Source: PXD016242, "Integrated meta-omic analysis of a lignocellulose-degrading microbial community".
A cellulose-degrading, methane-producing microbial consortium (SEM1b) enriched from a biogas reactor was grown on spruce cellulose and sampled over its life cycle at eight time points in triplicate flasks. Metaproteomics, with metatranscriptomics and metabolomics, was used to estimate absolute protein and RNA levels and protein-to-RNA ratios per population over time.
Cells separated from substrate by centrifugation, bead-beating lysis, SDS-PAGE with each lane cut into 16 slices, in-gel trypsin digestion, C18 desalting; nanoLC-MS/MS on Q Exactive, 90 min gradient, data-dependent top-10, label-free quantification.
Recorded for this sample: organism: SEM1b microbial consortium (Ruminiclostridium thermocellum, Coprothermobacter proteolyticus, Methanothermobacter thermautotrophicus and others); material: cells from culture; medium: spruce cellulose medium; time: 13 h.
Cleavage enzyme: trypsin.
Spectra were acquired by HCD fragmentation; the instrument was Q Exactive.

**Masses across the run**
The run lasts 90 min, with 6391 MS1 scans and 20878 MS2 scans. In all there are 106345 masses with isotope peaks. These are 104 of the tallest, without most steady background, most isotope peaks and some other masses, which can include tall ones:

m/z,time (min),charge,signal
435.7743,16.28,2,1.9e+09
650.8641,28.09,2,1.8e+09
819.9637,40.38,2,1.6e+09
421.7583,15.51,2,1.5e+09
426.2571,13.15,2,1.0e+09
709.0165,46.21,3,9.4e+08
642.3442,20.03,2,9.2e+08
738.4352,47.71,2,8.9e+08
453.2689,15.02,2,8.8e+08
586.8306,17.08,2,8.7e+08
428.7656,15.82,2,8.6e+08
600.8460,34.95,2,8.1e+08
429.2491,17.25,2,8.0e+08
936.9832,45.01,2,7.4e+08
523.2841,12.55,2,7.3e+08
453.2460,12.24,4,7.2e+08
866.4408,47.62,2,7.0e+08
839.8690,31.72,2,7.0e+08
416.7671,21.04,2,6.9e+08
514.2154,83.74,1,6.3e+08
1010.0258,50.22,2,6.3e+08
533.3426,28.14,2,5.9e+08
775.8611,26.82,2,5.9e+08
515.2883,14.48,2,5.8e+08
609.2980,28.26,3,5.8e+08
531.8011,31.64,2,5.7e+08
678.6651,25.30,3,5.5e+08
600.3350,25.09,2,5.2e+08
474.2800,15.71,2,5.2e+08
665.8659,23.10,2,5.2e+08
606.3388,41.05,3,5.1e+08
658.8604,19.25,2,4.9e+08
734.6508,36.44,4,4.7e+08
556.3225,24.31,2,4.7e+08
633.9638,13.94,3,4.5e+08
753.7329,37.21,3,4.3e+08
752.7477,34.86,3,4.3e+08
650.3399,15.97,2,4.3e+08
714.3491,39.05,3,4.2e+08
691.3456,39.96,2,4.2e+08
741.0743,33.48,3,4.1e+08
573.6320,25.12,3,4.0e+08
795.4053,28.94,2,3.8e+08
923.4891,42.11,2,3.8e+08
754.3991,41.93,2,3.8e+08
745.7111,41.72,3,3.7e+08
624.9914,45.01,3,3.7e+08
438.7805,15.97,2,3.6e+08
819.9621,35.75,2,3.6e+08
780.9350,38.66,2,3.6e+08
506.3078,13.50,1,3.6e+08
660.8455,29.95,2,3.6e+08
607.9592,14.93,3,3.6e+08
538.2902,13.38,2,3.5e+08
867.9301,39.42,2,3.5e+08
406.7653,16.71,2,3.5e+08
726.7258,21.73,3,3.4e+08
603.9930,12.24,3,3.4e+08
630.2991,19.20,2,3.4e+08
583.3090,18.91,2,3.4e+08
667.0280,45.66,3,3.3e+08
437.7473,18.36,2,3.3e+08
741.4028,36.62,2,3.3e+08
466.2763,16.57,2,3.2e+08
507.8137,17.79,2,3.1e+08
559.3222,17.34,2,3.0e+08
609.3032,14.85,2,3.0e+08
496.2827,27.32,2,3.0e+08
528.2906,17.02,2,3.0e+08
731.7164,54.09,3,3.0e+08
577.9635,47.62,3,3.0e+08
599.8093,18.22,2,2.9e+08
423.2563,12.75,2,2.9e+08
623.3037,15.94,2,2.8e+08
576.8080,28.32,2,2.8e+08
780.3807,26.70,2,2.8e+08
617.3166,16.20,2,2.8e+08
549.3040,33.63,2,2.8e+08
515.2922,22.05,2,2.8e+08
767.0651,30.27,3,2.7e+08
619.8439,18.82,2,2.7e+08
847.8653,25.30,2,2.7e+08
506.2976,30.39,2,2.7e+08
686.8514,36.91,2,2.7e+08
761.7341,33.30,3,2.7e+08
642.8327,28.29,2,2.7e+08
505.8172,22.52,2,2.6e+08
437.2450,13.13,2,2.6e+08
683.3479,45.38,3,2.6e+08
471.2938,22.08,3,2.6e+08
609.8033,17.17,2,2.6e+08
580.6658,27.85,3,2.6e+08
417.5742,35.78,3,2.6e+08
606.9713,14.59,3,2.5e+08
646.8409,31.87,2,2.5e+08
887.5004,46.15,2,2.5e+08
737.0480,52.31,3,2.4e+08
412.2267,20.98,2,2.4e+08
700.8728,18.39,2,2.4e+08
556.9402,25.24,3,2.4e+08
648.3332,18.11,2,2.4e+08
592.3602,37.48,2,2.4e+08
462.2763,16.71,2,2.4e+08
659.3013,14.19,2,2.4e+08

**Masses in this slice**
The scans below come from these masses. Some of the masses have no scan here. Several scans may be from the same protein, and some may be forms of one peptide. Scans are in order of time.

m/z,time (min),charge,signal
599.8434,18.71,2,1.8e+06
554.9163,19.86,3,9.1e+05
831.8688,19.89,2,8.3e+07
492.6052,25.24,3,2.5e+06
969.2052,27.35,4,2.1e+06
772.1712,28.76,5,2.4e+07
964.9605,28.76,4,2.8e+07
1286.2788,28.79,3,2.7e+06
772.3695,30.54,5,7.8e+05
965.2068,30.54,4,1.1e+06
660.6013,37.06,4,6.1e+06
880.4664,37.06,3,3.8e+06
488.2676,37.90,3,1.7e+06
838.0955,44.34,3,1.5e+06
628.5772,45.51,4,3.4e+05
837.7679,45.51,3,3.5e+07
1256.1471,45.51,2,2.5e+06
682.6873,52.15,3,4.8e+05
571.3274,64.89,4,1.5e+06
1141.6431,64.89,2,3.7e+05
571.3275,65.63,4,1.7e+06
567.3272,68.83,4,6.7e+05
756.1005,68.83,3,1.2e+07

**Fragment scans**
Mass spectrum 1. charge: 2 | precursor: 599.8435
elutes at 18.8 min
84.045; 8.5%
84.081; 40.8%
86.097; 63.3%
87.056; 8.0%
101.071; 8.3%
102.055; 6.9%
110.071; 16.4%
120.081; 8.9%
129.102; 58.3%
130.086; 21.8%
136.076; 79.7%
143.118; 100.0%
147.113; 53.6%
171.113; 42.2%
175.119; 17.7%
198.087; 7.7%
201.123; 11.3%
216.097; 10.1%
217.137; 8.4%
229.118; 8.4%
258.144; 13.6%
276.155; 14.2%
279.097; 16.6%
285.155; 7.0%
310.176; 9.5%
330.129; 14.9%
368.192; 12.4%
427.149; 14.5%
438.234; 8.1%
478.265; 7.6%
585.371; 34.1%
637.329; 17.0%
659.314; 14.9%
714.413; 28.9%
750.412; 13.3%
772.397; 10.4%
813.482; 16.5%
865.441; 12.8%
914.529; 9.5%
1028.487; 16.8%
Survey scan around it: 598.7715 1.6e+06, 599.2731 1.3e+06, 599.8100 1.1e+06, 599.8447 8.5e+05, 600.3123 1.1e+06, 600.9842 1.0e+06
Peaks accounted for: 175.119 -> y1 +R; 585.371 -> y5; 714.413 -> y6 +E; 813.482 -> y7 +V; 914.529 -> y8 +T; 171.113 -> b2 +AV; 285.155 -> b3 +N; 368.192 -> b4-H2O; 143.118 -> a2; 84.045 -> E-H2O immonium; 86.097 -> L/I immonium; 87.056 -> N immonium; 102.055 -> E immonium
ID: AVNTVEPSLIR
Estimated probability: 0.99
Source protein: Metal-dependent carboxypeptidase (ctaQ, B5Y9R3, Coprothermobacter proteolyticus)
Likely co-fragmented peptide: AVYDLAQQYK [z=2] - 147.113 -> y1; 310.176 -> y2; 438.234 -> y3; 637.329 -> y5; 750.412 -> y6; 865.441 -> y7

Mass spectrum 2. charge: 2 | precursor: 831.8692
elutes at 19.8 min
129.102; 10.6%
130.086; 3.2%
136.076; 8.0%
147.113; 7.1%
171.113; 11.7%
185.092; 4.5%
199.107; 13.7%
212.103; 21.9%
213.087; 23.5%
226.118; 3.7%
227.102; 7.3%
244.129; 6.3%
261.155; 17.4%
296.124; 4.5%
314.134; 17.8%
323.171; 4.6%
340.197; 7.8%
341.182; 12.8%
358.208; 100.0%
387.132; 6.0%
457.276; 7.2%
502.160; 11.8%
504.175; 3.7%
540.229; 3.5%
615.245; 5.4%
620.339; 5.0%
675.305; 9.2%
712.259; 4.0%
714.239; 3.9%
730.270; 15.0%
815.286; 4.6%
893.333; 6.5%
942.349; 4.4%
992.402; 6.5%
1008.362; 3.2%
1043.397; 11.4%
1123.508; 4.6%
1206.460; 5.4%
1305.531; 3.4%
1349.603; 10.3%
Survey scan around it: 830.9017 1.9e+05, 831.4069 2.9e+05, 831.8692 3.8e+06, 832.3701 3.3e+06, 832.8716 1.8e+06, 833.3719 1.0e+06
Peaks accounted for: 147.113 -> y1 +K; 261.155 -> y2 +N; 358.208 -> y3 +P; 457.276 -> y4 +V; 620.339 -> y5 +Y; 1123.508 -> y9; 1349.603 -> y11 +PE; 675.305 -> y11++; 199.107 -> b2 +TP; 314.134 -> b3 +D; 540.229 -> b5 +PE; 815.286 -> b7 +C(cam)D; 1043.397 -> b9 +LD; 1206.460 -> b10 +Y; 1305.531 -> b11 +V; 129.102 -> y1-H2O; 130.086 -> y1-NH3; 244.129 -> y2-NH3; 340.197 -> y3-H2O; 341.182 -> y3-NH3; 296.124 -> b3-H2O; 171.113 -> a2; 185.092 -> internal PD-CO; 212.103 -> internal PN; 213.087 -> internal PD; 227.102 -> internal PE; 387.132 -> internal PEC(cam); 502.160 -> internal DPEC(cam); 504.175 -> internal C(cam)DLD; 615.245 -> internal PEC(cam)DL; 714.239 -> internal PDPEC(cam)D; 730.270 -> internal PEC(cam)DLD; 136.076 -> Y immonium
ID: TPDPEC(cam)DLDYVPNK
Estimated probability: 0.98
Source protein: 3-oxoacyl-[acyl-carrier-protein] synthase 2 (Cthe_0932, A3DDY7, Acetivibrio thermocellus)

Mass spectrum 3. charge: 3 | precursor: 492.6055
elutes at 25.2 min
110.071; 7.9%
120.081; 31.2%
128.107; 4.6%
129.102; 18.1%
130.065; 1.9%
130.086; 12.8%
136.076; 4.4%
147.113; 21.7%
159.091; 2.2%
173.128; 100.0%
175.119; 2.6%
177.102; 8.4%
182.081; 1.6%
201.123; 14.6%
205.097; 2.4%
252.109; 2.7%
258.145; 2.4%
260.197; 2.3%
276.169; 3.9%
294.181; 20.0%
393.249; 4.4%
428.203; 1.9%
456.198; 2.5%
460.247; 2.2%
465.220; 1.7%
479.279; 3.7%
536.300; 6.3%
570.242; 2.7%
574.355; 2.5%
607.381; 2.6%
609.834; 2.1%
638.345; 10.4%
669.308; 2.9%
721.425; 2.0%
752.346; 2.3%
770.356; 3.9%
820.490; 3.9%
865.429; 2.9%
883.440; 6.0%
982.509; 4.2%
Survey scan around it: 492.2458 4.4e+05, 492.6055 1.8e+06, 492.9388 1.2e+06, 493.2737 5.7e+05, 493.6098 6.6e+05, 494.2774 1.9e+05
Peaks accounted for: 147.113 -> y1 +K; 294.181 -> y2 +F; 393.249 -> y3 +V; 607.381 -> y5 +TI; 820.490 -> y7 +NV; 479.279 -> y8++ +H; 536.300 -> y10++ +GG; 609.834 -> y11++ +F; 638.345 -> y12++ +G; 201.123 -> b2 +SL; 258.145 -> b3 +G; 770.356 -> b8; 129.102 -> y1-H2O; 130.086 -> y1-NH3; 276.169 -> y2-H2O; 752.346 -> b8-H2O; 173.128 -> a2; 177.102 -> internal GF-CO; 205.097 -> internal GF; 252.109 -> internal HN; 110.071 -> H immonium; 120.081 -> F immonium
ID: SLGFGGHNVTIVFK
Estimated probability: 0.99
Source protein: 3-oxoacyl-[acyl-carrier-protein] synthase 2 (Cthe_0932, A3DDY7, Acetivibrio thermocellus)

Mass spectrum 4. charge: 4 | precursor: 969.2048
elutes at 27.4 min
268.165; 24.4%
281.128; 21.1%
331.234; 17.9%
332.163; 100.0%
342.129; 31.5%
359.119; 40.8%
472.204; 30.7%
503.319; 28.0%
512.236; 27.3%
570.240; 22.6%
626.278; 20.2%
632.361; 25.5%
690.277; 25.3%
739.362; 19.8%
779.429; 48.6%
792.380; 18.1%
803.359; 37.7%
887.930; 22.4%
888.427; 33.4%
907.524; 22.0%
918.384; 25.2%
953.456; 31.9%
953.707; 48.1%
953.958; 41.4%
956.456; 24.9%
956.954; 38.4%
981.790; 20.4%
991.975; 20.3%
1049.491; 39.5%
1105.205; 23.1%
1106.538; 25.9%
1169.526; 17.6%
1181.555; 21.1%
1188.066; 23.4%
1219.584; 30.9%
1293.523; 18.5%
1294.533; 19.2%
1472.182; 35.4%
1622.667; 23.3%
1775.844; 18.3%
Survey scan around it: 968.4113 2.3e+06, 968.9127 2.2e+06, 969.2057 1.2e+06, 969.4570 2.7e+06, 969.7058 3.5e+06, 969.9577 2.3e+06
Peaks accounted for: 331.234 -> y3 +AIK; 503.319 -> y5 +TA; 632.361 -> y6 +E; 779.429 -> y7 +F; 907.524 -> y8 +K; 887.930 -> y16++; 956.456 -> y17++ +H; 991.975 -> y18++ +A; 1049.491 -> y19++ +N(deam); 1472.182 -> y26++; 981.790 -> y26+++; 1181.555 -> y32+++; 332.163 -> b3 +M(ox)AI; 690.277 -> b7; 803.359 -> b8 +I; 268.165 -> b3-CH4SO; 626.278 -> b7-CH4SO; 739.362 -> b8-CH4SO; 342.129 -> internal PED; 359.119 -> internal DDAG; 570.240 -> internal PEDID; 888.427 -> y16++ isotope; 956.954 -> y17++ isotope
ID: M(ox)AIDDAGIKPEDIDYIN(deam)AHGTSTEYNDKFETAAIK
Estimated probability: 0.65
Other contenders: M(ox)AIDDAGIKPEDIDYINAHGTSTEYN(deam)DKFETAAIK, probability 0.20
Source protein: 3-oxoacyl-[acyl-carrier-protein] synthase 2 (Cthe_0932, A3DDY7, Acetivibrio thermocellus)

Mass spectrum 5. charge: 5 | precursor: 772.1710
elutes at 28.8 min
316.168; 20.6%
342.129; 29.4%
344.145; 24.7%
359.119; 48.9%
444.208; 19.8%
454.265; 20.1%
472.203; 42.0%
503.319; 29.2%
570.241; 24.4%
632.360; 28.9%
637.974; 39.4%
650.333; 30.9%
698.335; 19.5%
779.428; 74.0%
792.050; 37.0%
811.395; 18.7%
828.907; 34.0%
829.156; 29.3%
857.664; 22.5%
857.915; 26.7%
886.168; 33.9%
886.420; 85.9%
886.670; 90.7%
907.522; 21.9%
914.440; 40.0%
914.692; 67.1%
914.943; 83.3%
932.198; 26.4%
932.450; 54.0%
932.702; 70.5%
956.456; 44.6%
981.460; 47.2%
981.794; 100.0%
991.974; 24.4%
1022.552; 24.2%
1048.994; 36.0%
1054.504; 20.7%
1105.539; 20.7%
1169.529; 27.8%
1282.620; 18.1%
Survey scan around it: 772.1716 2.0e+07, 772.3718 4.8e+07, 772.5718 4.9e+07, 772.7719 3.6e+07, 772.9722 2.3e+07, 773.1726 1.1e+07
Peaks accounted for: 503.319 -> y5; 632.360 -> y6 +E; 779.428 -> y7 +F; 907.522 -> y8 +K; 454.265 -> y8++; 1022.552 -> y9 +D; 650.333 -> y11++ +YN; 956.456 -> y17++; 637.974 -> y17+++; 991.974 -> y18++ +A; 1048.994 -> y19++ +N; 1105.539 -> y20++ +I; 981.460 -> y26+++; 316.168 -> b3 +MAI; 1282.620 -> y11-NH3; 342.129 -> internal PED; 344.145 -> internal IDD; 359.119 -> internal DDAG; 570.241 -> internal PEDID; 981.794 -> y26+++ isotope
ID: MAIDDAGIKPEDIDYINAHGTSTEYNDKFETAAIK
Estimated probability: 0.90
Source protein: 3-oxoacyl-[acyl-carrier-protein] synthase 2 (Cthe_0932, A3DDY7, Acetivibrio thermocellus)

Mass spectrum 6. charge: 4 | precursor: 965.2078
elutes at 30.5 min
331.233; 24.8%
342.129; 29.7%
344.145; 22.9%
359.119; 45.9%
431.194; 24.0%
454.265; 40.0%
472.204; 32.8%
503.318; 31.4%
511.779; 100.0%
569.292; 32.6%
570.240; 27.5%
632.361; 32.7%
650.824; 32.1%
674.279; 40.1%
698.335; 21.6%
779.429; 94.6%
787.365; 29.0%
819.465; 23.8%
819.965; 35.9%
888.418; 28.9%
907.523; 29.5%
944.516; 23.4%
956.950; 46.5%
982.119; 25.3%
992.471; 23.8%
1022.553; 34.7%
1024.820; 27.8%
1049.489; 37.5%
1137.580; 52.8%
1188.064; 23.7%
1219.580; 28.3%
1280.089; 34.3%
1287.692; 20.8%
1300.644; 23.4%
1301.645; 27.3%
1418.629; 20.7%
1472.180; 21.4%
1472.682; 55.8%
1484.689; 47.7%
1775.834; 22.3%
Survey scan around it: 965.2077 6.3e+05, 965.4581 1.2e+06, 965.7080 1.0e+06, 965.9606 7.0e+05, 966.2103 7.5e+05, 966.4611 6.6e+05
Relative to scan 5, this peptide measures about 0.98 Da heavier. Recurring here: that scan's y5, y6, y7, y8, y8++ and y9. Shifted by that mass, divided by the ion's charge: that scan's y11++ to 650.824, y17++ to 956.950, y18++ to 992.471, y19++ to 1049.489.
Peaks accounted for: 331.233 -> y3 +AIK; 503.318 -> y5 +TA; 632.361 -> y6 +E; 779.429 -> y7 +F; 907.523 -> y8 +K; 454.265 -> y8++; 1022.553 -> y9 +D; 511.779 -> y9++; 1137.580 -> y10 +N(deam); 569.292 -> y10++; 1300.644 -> y11 +Y; 650.824 -> y11++; 1775.834 -> y16; 888.418 -> y16++; 956.950 -> y17++ +H; 992.471 -> y18++ +A; 1049.489 -> y19++ +N; 1472.180 -> y26++; 431.194 -> b4; 674.279 -> b7 +DAG; 787.365 -> b8 +I; 1484.689 -> b14; 1418.629 -> b26++; 342.129 -> internal PED; 344.145 -> internal IDD; 359.119 -> internal DDAG; 570.240 -> internal PEDID; 1301.645 -> y11 isotope; 1472.682 -> y26++ isotope
ID: MAIDDAGIKPEDIDYINAHGTSTEYN(deam)DKFETAAIK
Estimated probability: 0.99
Source protein: 3-oxoacyl-[acyl-carrier-protein] synthase 2 (Cthe_0932, A3DDY7, Acetivibrio thermocellus)

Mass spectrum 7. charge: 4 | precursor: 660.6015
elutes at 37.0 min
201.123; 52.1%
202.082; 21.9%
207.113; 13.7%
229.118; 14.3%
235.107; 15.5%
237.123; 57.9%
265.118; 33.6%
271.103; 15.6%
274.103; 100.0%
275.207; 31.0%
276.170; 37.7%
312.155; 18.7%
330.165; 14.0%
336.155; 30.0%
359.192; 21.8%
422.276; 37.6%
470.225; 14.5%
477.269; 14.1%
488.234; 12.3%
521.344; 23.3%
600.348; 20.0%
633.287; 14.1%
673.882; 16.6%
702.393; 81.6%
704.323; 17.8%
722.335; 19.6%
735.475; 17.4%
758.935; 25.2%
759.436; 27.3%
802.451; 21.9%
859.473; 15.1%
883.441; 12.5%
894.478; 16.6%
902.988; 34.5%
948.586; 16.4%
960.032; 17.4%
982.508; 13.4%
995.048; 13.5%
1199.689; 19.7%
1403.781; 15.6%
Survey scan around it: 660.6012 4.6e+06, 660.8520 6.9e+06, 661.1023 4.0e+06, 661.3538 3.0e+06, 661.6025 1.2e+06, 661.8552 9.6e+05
Peaks accounted for: 275.207 -> y2 +KK; 422.276 -> y3 +F; 521.344 -> y4 +V; 735.475 -> y6 +TI; 948.586 -> y8 +NV; 1199.689 -> y11 +GGH; 600.348 -> y11++; 673.882 -> y12++ +F; 1403.781 -> y13 +G; 702.393 -> y13++; 758.935 -> y14++ +L; 802.451 -> y15++ +S; 859.473 -> y16++ +N; 902.988 -> y17++ +S; 995.048 -> y19++ +AL; 274.103 -> b3 +SAD; 488.234 -> b5 +IT; 722.335 -> b7 +YA; 894.478 -> y17-NH3++; 470.225 -> b5-H2O; 633.287 -> b6-H2O; 704.323 -> b7-H2O; 201.123 -> internal LS; 202.082 -> internal SN; 207.113 -> internal YA-CO; 229.118 -> internal DI; 235.107 -> internal YA; 237.123 -> internal TY-CO; 265.118 -> internal TY; 276.170 -> internal FK; 312.155 -> internal DIT-H2O; 330.165 -> internal DIT; 336.155 -> internal TYA; 759.436 -> y14++ isotope
ID: SADITYALSNSLGFGGHNVTIVFKK
Estimated probability: 0.99
Source protein: 3-oxoacyl-[acyl-carrier-protein] synthase 2 (Cthe_0932, A3DDY7, Acetivibrio thermocellus)

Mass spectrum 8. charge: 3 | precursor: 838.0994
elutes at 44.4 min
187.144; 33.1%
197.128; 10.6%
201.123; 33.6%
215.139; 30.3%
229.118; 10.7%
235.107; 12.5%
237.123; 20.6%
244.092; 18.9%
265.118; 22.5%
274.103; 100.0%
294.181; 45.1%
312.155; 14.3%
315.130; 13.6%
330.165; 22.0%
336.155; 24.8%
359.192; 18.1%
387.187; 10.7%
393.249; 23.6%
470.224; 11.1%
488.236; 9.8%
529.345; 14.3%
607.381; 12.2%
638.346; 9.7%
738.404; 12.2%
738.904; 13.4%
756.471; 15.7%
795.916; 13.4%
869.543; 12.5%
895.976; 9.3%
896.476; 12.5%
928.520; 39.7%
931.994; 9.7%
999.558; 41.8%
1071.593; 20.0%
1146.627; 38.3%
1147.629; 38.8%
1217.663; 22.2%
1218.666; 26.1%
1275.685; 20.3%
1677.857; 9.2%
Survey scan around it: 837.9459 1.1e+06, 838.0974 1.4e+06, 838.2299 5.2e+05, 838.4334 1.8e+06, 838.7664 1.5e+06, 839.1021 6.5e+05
Compared with scan 7, this peptide measures about 127.10 Da lighter. Shared peaks include scan 7's b3 and b5. Shifted by that mass, divided by the ion's charge: scan 7's y16++ to 795.916 (y15++ here).
Peaks accounted for: 294.181 -> y2 +FK; 393.249 -> y3 +V; 197.128 -> y3++; 607.381 -> y5 +TI; 1071.593 -> y10; 1218.666 -> y11 +F; 1275.685 -> y12 +G; 638.346 -> y12++; 738.404 -> y14++ +SL; 795.916 -> y15++ +N(deam); 1677.857 -> y16 +S; 895.976 -> y17++ +L; 274.103 -> b3 +SAD; 387.187 -> b4 +I; 488.236 -> b5 +T; 470.224 -> b5-H2O; 359.192 -> a4; 312.155 -> internal DIT-H2O; 330.165 -> internal DIT; 336.155 -> internal TYA; 738.904 -> y14++ isotope; 896.476 -> y17++ isotope
ID: SADITYALSN(deam)SLGFGGHNVTIVFK
Estimated probability: 0.98
Source protein: 3-oxoacyl-[acyl-carrier-protein] synthase 2 (Cthe_0932, A3DDY7, Acetivibrio thermocellus)

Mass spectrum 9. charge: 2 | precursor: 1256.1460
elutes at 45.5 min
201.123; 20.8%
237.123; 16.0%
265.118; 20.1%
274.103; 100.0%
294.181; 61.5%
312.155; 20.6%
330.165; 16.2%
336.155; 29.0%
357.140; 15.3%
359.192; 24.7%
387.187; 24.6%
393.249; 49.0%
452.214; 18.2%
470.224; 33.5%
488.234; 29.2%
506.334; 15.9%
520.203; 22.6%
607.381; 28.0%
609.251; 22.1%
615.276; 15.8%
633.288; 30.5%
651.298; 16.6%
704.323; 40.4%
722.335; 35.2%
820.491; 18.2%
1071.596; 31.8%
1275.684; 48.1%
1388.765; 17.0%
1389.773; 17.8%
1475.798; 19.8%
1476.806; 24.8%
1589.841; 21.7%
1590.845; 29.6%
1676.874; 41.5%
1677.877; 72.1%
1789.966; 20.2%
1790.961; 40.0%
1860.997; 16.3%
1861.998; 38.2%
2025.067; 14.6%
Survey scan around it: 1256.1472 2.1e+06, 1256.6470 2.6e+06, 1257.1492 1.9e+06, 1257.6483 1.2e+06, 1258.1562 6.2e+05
Compared with scan 8, this peptide measures about 1.00 Da lighter. Shared peaks include scan 8's b3, b4, b5, y2, y3, y5, y10 and y12. Shifted by that mass: scan 8's y16 to 1676.874.
Peaks accounted for: 294.181 -> y2 +FK; 393.249 -> y3 +V; 506.334 -> y4 +I; 607.381 -> y5 +T; 820.491 -> y7 +NV; 1071.596 -> y10 +GGH; 1275.684 -> y12 +GF; 1388.765 -> y13 +L; 1475.798 -> y14 +S; 1589.841 -> y15 +N; 1676.874 -> y16 +S; 1789.966 -> y17 +L; 1860.997 -> y18 +A; 274.103 -> b3 +SAD; 387.187 -> b4 +I; 488.234 -> b5 +T; 651.298 -> b6 +Y; 722.335 -> b7 +A; 470.224 -> b5-H2O; 633.288 -> b6-H2O; 704.323 -> b7-H2O; 359.192 -> a4; 201.123 -> internal LS; 237.123 -> internal TY-CO; 265.118 -> internal TY; 312.155 -> internal DIT-H2O; 330.165 -> internal DIT; 336.155 -> internal TYA; 1389.773 -> y13 isotope; 1476.806 -> y14 isotope; 1590.845 -> y15 isotope; 1677.877 -> y16 isotope; 1790.961 -> y17 isotope
ID: SADITYALSNSLGFGGHNVTIVFK
Estimated probability: 0.99
Source protein: 3-oxoacyl-[acyl-carrier-protein] synthase 2 (Cthe_0932, A3DDY7, Acetivibrio thermocellus)

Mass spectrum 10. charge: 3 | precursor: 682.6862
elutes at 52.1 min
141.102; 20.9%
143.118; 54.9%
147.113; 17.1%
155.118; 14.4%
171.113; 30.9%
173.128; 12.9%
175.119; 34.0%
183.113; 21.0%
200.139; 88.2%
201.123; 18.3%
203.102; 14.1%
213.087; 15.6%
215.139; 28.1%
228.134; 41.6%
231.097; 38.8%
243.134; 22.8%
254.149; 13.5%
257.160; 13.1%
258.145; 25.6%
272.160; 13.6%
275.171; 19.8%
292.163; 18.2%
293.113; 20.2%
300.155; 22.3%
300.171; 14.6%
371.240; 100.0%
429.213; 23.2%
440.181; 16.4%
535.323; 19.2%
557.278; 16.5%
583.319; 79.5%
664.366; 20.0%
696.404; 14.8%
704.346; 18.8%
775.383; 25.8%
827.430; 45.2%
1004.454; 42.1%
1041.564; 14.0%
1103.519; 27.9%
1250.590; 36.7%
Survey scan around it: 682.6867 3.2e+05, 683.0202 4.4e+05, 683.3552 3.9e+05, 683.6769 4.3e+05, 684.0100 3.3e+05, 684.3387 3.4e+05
Peaks accounted for: 147.113 -> y1 +K; 275.171 -> y2 +Q; 535.323 -> y4 +FI; 664.366 -> y5 +E; 827.430 -> y6 +Y; 1041.564 -> y8 +TL; 171.113 -> b2 +AV; 272.160 -> b3 +T; 257.160 -> y2-H2O; 258.145 -> y2-NH3; 254.149 -> b3-H2O; 143.118 -> a2; 440.181 -> internal YEF
ID: AVTEIEAYQTLYEFIQK
Estimated probability: 0.99
Source protein: Diguanylate cyclase with GAF sensor (Cthe_2189, A3DHG2, Acetivibrio thermocellus)
Likely co-fragmented peptide: NIASLGEIFVNDAFSASHR [z=3] - 175.119 -> y1; 228.134 -> b2; 557.278 -> y5; 704.346 -> y6; 775.383 -> y7; 1004.454 -> y9; 1103.519 -> y10; 1250.590 -> y11

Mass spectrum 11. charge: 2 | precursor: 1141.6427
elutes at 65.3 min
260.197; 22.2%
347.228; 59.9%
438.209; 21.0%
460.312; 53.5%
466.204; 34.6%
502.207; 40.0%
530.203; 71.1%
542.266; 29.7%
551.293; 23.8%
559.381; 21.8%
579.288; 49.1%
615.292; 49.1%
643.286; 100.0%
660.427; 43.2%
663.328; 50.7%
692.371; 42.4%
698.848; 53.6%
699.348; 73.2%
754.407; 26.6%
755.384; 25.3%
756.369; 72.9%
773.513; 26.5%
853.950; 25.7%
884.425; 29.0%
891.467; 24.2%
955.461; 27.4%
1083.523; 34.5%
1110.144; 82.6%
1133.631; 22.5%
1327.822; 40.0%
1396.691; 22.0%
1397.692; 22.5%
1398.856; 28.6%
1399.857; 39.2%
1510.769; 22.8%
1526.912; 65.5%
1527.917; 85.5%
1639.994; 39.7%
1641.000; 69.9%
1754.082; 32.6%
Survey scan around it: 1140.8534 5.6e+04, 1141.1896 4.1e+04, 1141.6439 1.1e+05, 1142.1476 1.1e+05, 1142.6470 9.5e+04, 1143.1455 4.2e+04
Peaks accounted for: 260.197 -> y2 +IK; 347.228 -> y3 +S; 460.312 -> y4 +L; 559.381 -> y5 +V; 660.427 -> y6 +T; 773.513 -> y7 +I; 1327.822 -> y13; 1398.856 -> y14 +A; 1526.912 -> y16 +GA; 1639.994 -> y17 +L; 530.203 -> b5; 643.286 -> b6 +L; 756.369 -> b7 +L; 884.425 -> b9 +GA; 955.461 -> b10 +A; 1083.523 -> b12 +GA; 542.266 -> b12++; 663.328 -> b14++ +IE; 1396.691 -> b15 +A; 698.848 -> b15++; 755.384 -> b16++ +I; 466.204 -> b5-CH4SO; 579.288 -> b6-CH4SO; 692.371 -> b7-CH4SO; 891.467 -> b10-CH4SO; 502.207 -> a5; 615.292 -> a6; 699.348 -> b15++ isotope; 1397.692 -> b15 isotope; 1399.857 -> y14 isotope; 1527.917 -> y16 isotope; 1641.000 -> y17 isotope
ID: SM(ox)TGHLLGAAGAIEAIITVLSIK
Estimated probability: 0.99
Source protein: 3-oxoacyl-[acyl-carrier-protein] synthase 2 (Cthe_0932, A3DDY7, Acetivibrio thermocellus)

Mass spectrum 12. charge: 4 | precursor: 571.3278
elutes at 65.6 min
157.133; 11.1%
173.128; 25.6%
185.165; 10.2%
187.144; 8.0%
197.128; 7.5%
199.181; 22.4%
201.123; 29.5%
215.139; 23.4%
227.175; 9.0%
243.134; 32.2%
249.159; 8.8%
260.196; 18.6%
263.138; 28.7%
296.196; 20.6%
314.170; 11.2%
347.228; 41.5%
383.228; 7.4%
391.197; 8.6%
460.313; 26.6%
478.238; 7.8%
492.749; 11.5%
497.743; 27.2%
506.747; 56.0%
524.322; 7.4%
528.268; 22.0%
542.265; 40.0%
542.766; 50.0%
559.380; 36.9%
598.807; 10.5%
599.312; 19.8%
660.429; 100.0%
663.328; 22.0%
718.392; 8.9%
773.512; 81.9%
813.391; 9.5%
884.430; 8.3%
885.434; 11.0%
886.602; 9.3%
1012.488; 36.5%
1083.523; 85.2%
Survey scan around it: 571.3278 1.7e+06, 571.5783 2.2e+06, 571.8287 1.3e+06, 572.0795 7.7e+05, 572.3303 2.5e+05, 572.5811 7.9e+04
Same neutral mass as scan 11, in a different charge state and at about the same time. The peaks in common include scan 11's b12++, b14++, y2, y3, y4, y5, y6 and y7.
Peaks accounted for: 260.196 -> y2 +IK; 347.228 -> y3 +S; 460.313 -> y4 +L; 559.380 -> y5 +V; 660.429 -> y6 +T; 773.512 -> y7 +I; 886.602 -> y8 +I; 813.391 -> b8; 884.430 -> b9 +A; 478.238 -> b10++ +A; 1012.488 -> b11 +G; 506.747 -> b11++; 1083.523 -> b12 +A; 542.265 -> b12++; 598.807 -> b13++ +I; 663.328 -> b14++ +E; 497.743 -> b11-H2O++; 173.128 -> internal TV-CO; 187.144 -> internal IT-CO; 197.128 -> internal IT-H2O; 199.181 -> internal LL-CO; 201.123 -> internal TV; 215.139 -> internal IT; 227.175 -> internal LL; 243.134 -> internal IE; 314.170 -> internal AIE; 542.766 -> b12++ isotope
ID: SM(ox)TGHLLGAAGAIEAIITVLSIK
Estimated probability: 0.99
Source protein: 3-oxoacyl-[acyl-carrier-protein] synthase 2 (Cthe_0932, A3DDY7, Acetivibrio thermocellus)

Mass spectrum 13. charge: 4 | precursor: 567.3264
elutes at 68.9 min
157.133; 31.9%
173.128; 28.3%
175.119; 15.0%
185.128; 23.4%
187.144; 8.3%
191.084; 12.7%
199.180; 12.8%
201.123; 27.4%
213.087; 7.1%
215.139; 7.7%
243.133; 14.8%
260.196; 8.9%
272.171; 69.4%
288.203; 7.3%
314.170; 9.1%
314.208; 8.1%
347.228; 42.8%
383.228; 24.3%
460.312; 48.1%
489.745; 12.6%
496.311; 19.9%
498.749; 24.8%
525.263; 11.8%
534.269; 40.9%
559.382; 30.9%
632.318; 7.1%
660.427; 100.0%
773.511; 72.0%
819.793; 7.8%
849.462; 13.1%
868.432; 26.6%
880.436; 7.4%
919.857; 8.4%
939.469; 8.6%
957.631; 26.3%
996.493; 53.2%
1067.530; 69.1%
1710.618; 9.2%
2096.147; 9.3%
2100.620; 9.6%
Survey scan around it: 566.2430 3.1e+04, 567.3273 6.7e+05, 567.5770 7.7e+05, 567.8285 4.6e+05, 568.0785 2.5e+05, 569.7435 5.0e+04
Compared with scan 11, this peptide measures about 15.99 Da lighter. The peaks in common include that scan's y2, y3, y4, y5, y6 and y7. Shifted by that mass, divided by the ion's charge: that scan's b9 to 868.432, b10 to 939.469, b12 to 1067.530, b12++ to 534.269.
Peaks accounted for: 260.196 -> y2 +IK; 347.228 -> y3 +S; 460.312 -> y4 +L; 559.382 -> y5 +V; 660.427 -> y6 +T; 773.511 -> y7 +I; 957.631 -> y9 +AI; 868.432 -> b9; 939.469 -> b10 +A; 996.493 -> b11 +G; 498.749 -> b11++; 1067.530 -> b12 +A; 534.269 -> b12++; 489.745 -> b11-H2O++; 525.263 -> b12-H2O++; 191.084 -> a2; 157.133 -> internal AI-CO; 173.128 -> internal TV-CO; 185.128 -> internal AI; 187.144 -> internal IT-CO; 201.123 -> internal TV; 215.139 -> internal IT; 243.133 -> internal IE; 314.170 -> internal AIE; 314.208 -> internal ITV
ID: SMTGHLLGAAGAIEAIITVLSIK
Estimated probability: 0.99
Source protein: 3-oxoacyl-[acyl-carrier-protein] synthase 2 (Cthe_0932, A3DDY7, Acetivibrio thermocellus)

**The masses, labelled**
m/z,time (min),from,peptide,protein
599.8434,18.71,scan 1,AVNTVEPSLIR,ctaQ
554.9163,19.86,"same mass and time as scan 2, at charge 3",TPDPEC(cam)DLDYVPNK,3-oxoacyl-[acyl-carrier-protein] synthase 2 (A3DDY7)
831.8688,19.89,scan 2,TPDPEC(cam)DLDYVPNK,3-oxoacyl-[acyl-carrier-protein] synthase 2 (A3DDY7)
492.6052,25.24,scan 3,SLGFGGHNVTIVFK,3-oxoacyl-[acyl-carrier-protein] synthase 2 (A3DDY7)
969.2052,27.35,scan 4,M(ox)AIDDAGIKPEDIDYIN(deam)AHGTSTEYNDKFETAAIK (site uncertain),3-oxoacyl-[acyl-carrier-protein] synthase 2 (A3DDY7)
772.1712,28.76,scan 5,MAIDDAGIKPEDIDYINAHGTSTEYNDKFETAAIK,3-oxoacyl-[acyl-carrier-protein] synthase 2 (A3DDY7)
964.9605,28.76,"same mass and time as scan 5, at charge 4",MAIDDAGIKPEDIDYINAHGTSTEYNDKFETAAIK,3-oxoacyl-[acyl-carrier-protein] synthase 2 (A3DDY7)
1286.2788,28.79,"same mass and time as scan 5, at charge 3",MAIDDAGIKPEDIDYINAHGTSTEYNDKFETAAIK,3-oxoacyl-[acyl-carrier-protein] synthase 2 (A3DDY7)
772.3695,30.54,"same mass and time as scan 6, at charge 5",MAIDDAGIKPEDIDYINAHGTSTEYN(deam)DKFETAAIK,3-oxoacyl-[acyl-carrier-protein] synthase 2 (A3DDY7)
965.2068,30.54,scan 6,MAIDDAGIKPEDIDYINAHGTSTEYN(deam)DKFETAAIK,3-oxoacyl-[acyl-carrier-protein] synthase 2 (A3DDY7)
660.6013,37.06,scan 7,SADITYALSNSLGFGGHNVTIVFKK,3-oxoacyl-[acyl-carrier-protein] synthase 2 (A3DDY7)
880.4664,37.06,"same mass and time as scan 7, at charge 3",SADITYALSNSLGFGGHNVTIVFKK,3-oxoacyl-[acyl-carrier-protein] synthase 2 (A3DDY7)
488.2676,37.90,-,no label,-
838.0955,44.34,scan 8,SADITYALSN(deam)SLGFGGHNVTIVFK,3-oxoacyl-[acyl-carrier-protein] synthase 2 (A3DDY7)
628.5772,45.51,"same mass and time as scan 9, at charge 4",SADITYALSNSLGFGGHNVTIVFK,3-oxoacyl-[acyl-carrier-protein] synthase 2 (A3DDY7)
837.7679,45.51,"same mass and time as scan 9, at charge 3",SADITYALSNSLGFGGHNVTIVFK,3-oxoacyl-[acyl-carrier-protein] synthase 2 (A3DDY7)
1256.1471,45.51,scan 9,SADITYALSNSLGFGGHNVTIVFK,3-oxoacyl-[acyl-carrier-protein] synthase 2 (A3DDY7)
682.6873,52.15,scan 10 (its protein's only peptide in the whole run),AVTEIEAYQTLYEFIQK,Diguanylate cyclase with GAF sensor (A3DHG2) (rests on one peptide)
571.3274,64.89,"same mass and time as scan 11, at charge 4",SM(ox)TGHLLGAAGAIEAIITVLSIK,3-oxoacyl-[acyl-carrier-protein] synthase 2 (A3DDY7)
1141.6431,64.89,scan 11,SM(ox)TGHLLGAAGAIEAIITVLSIK,3-oxoacyl-[acyl-carrier-protein] synthase 2 (A3DDY7)
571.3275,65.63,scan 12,SM(ox)TGHLLGAAGAIEAIITVLSIK,3-oxoacyl-[acyl-carrier-protein] synthase 2 (A3DDY7)
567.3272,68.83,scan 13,SMTGHLLGAAGAIEAIITVLSIK,3-oxoacyl-[acyl-carrier-protein] synthase 2 (A3DDY7)
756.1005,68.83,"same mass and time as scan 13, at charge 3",SMTGHLLGAAGAIEAIITVLSIK,3-oxoacyl-[acyl-carrier-protein] synthase 2 (A3DDY7)

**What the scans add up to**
- Scans 2, 3, 4, 5, 6, 7, 8, 9, 11, 12 and 13: 6 peptides of 3-oxoacyl-[acyl-carrier-protein] synthase 2 (Cthe_0932, A3DDY7, Acetivibrio thermocellus). These scans cover residues 284-318, 335-357, 369-382 and 385-409 of its 411 residues.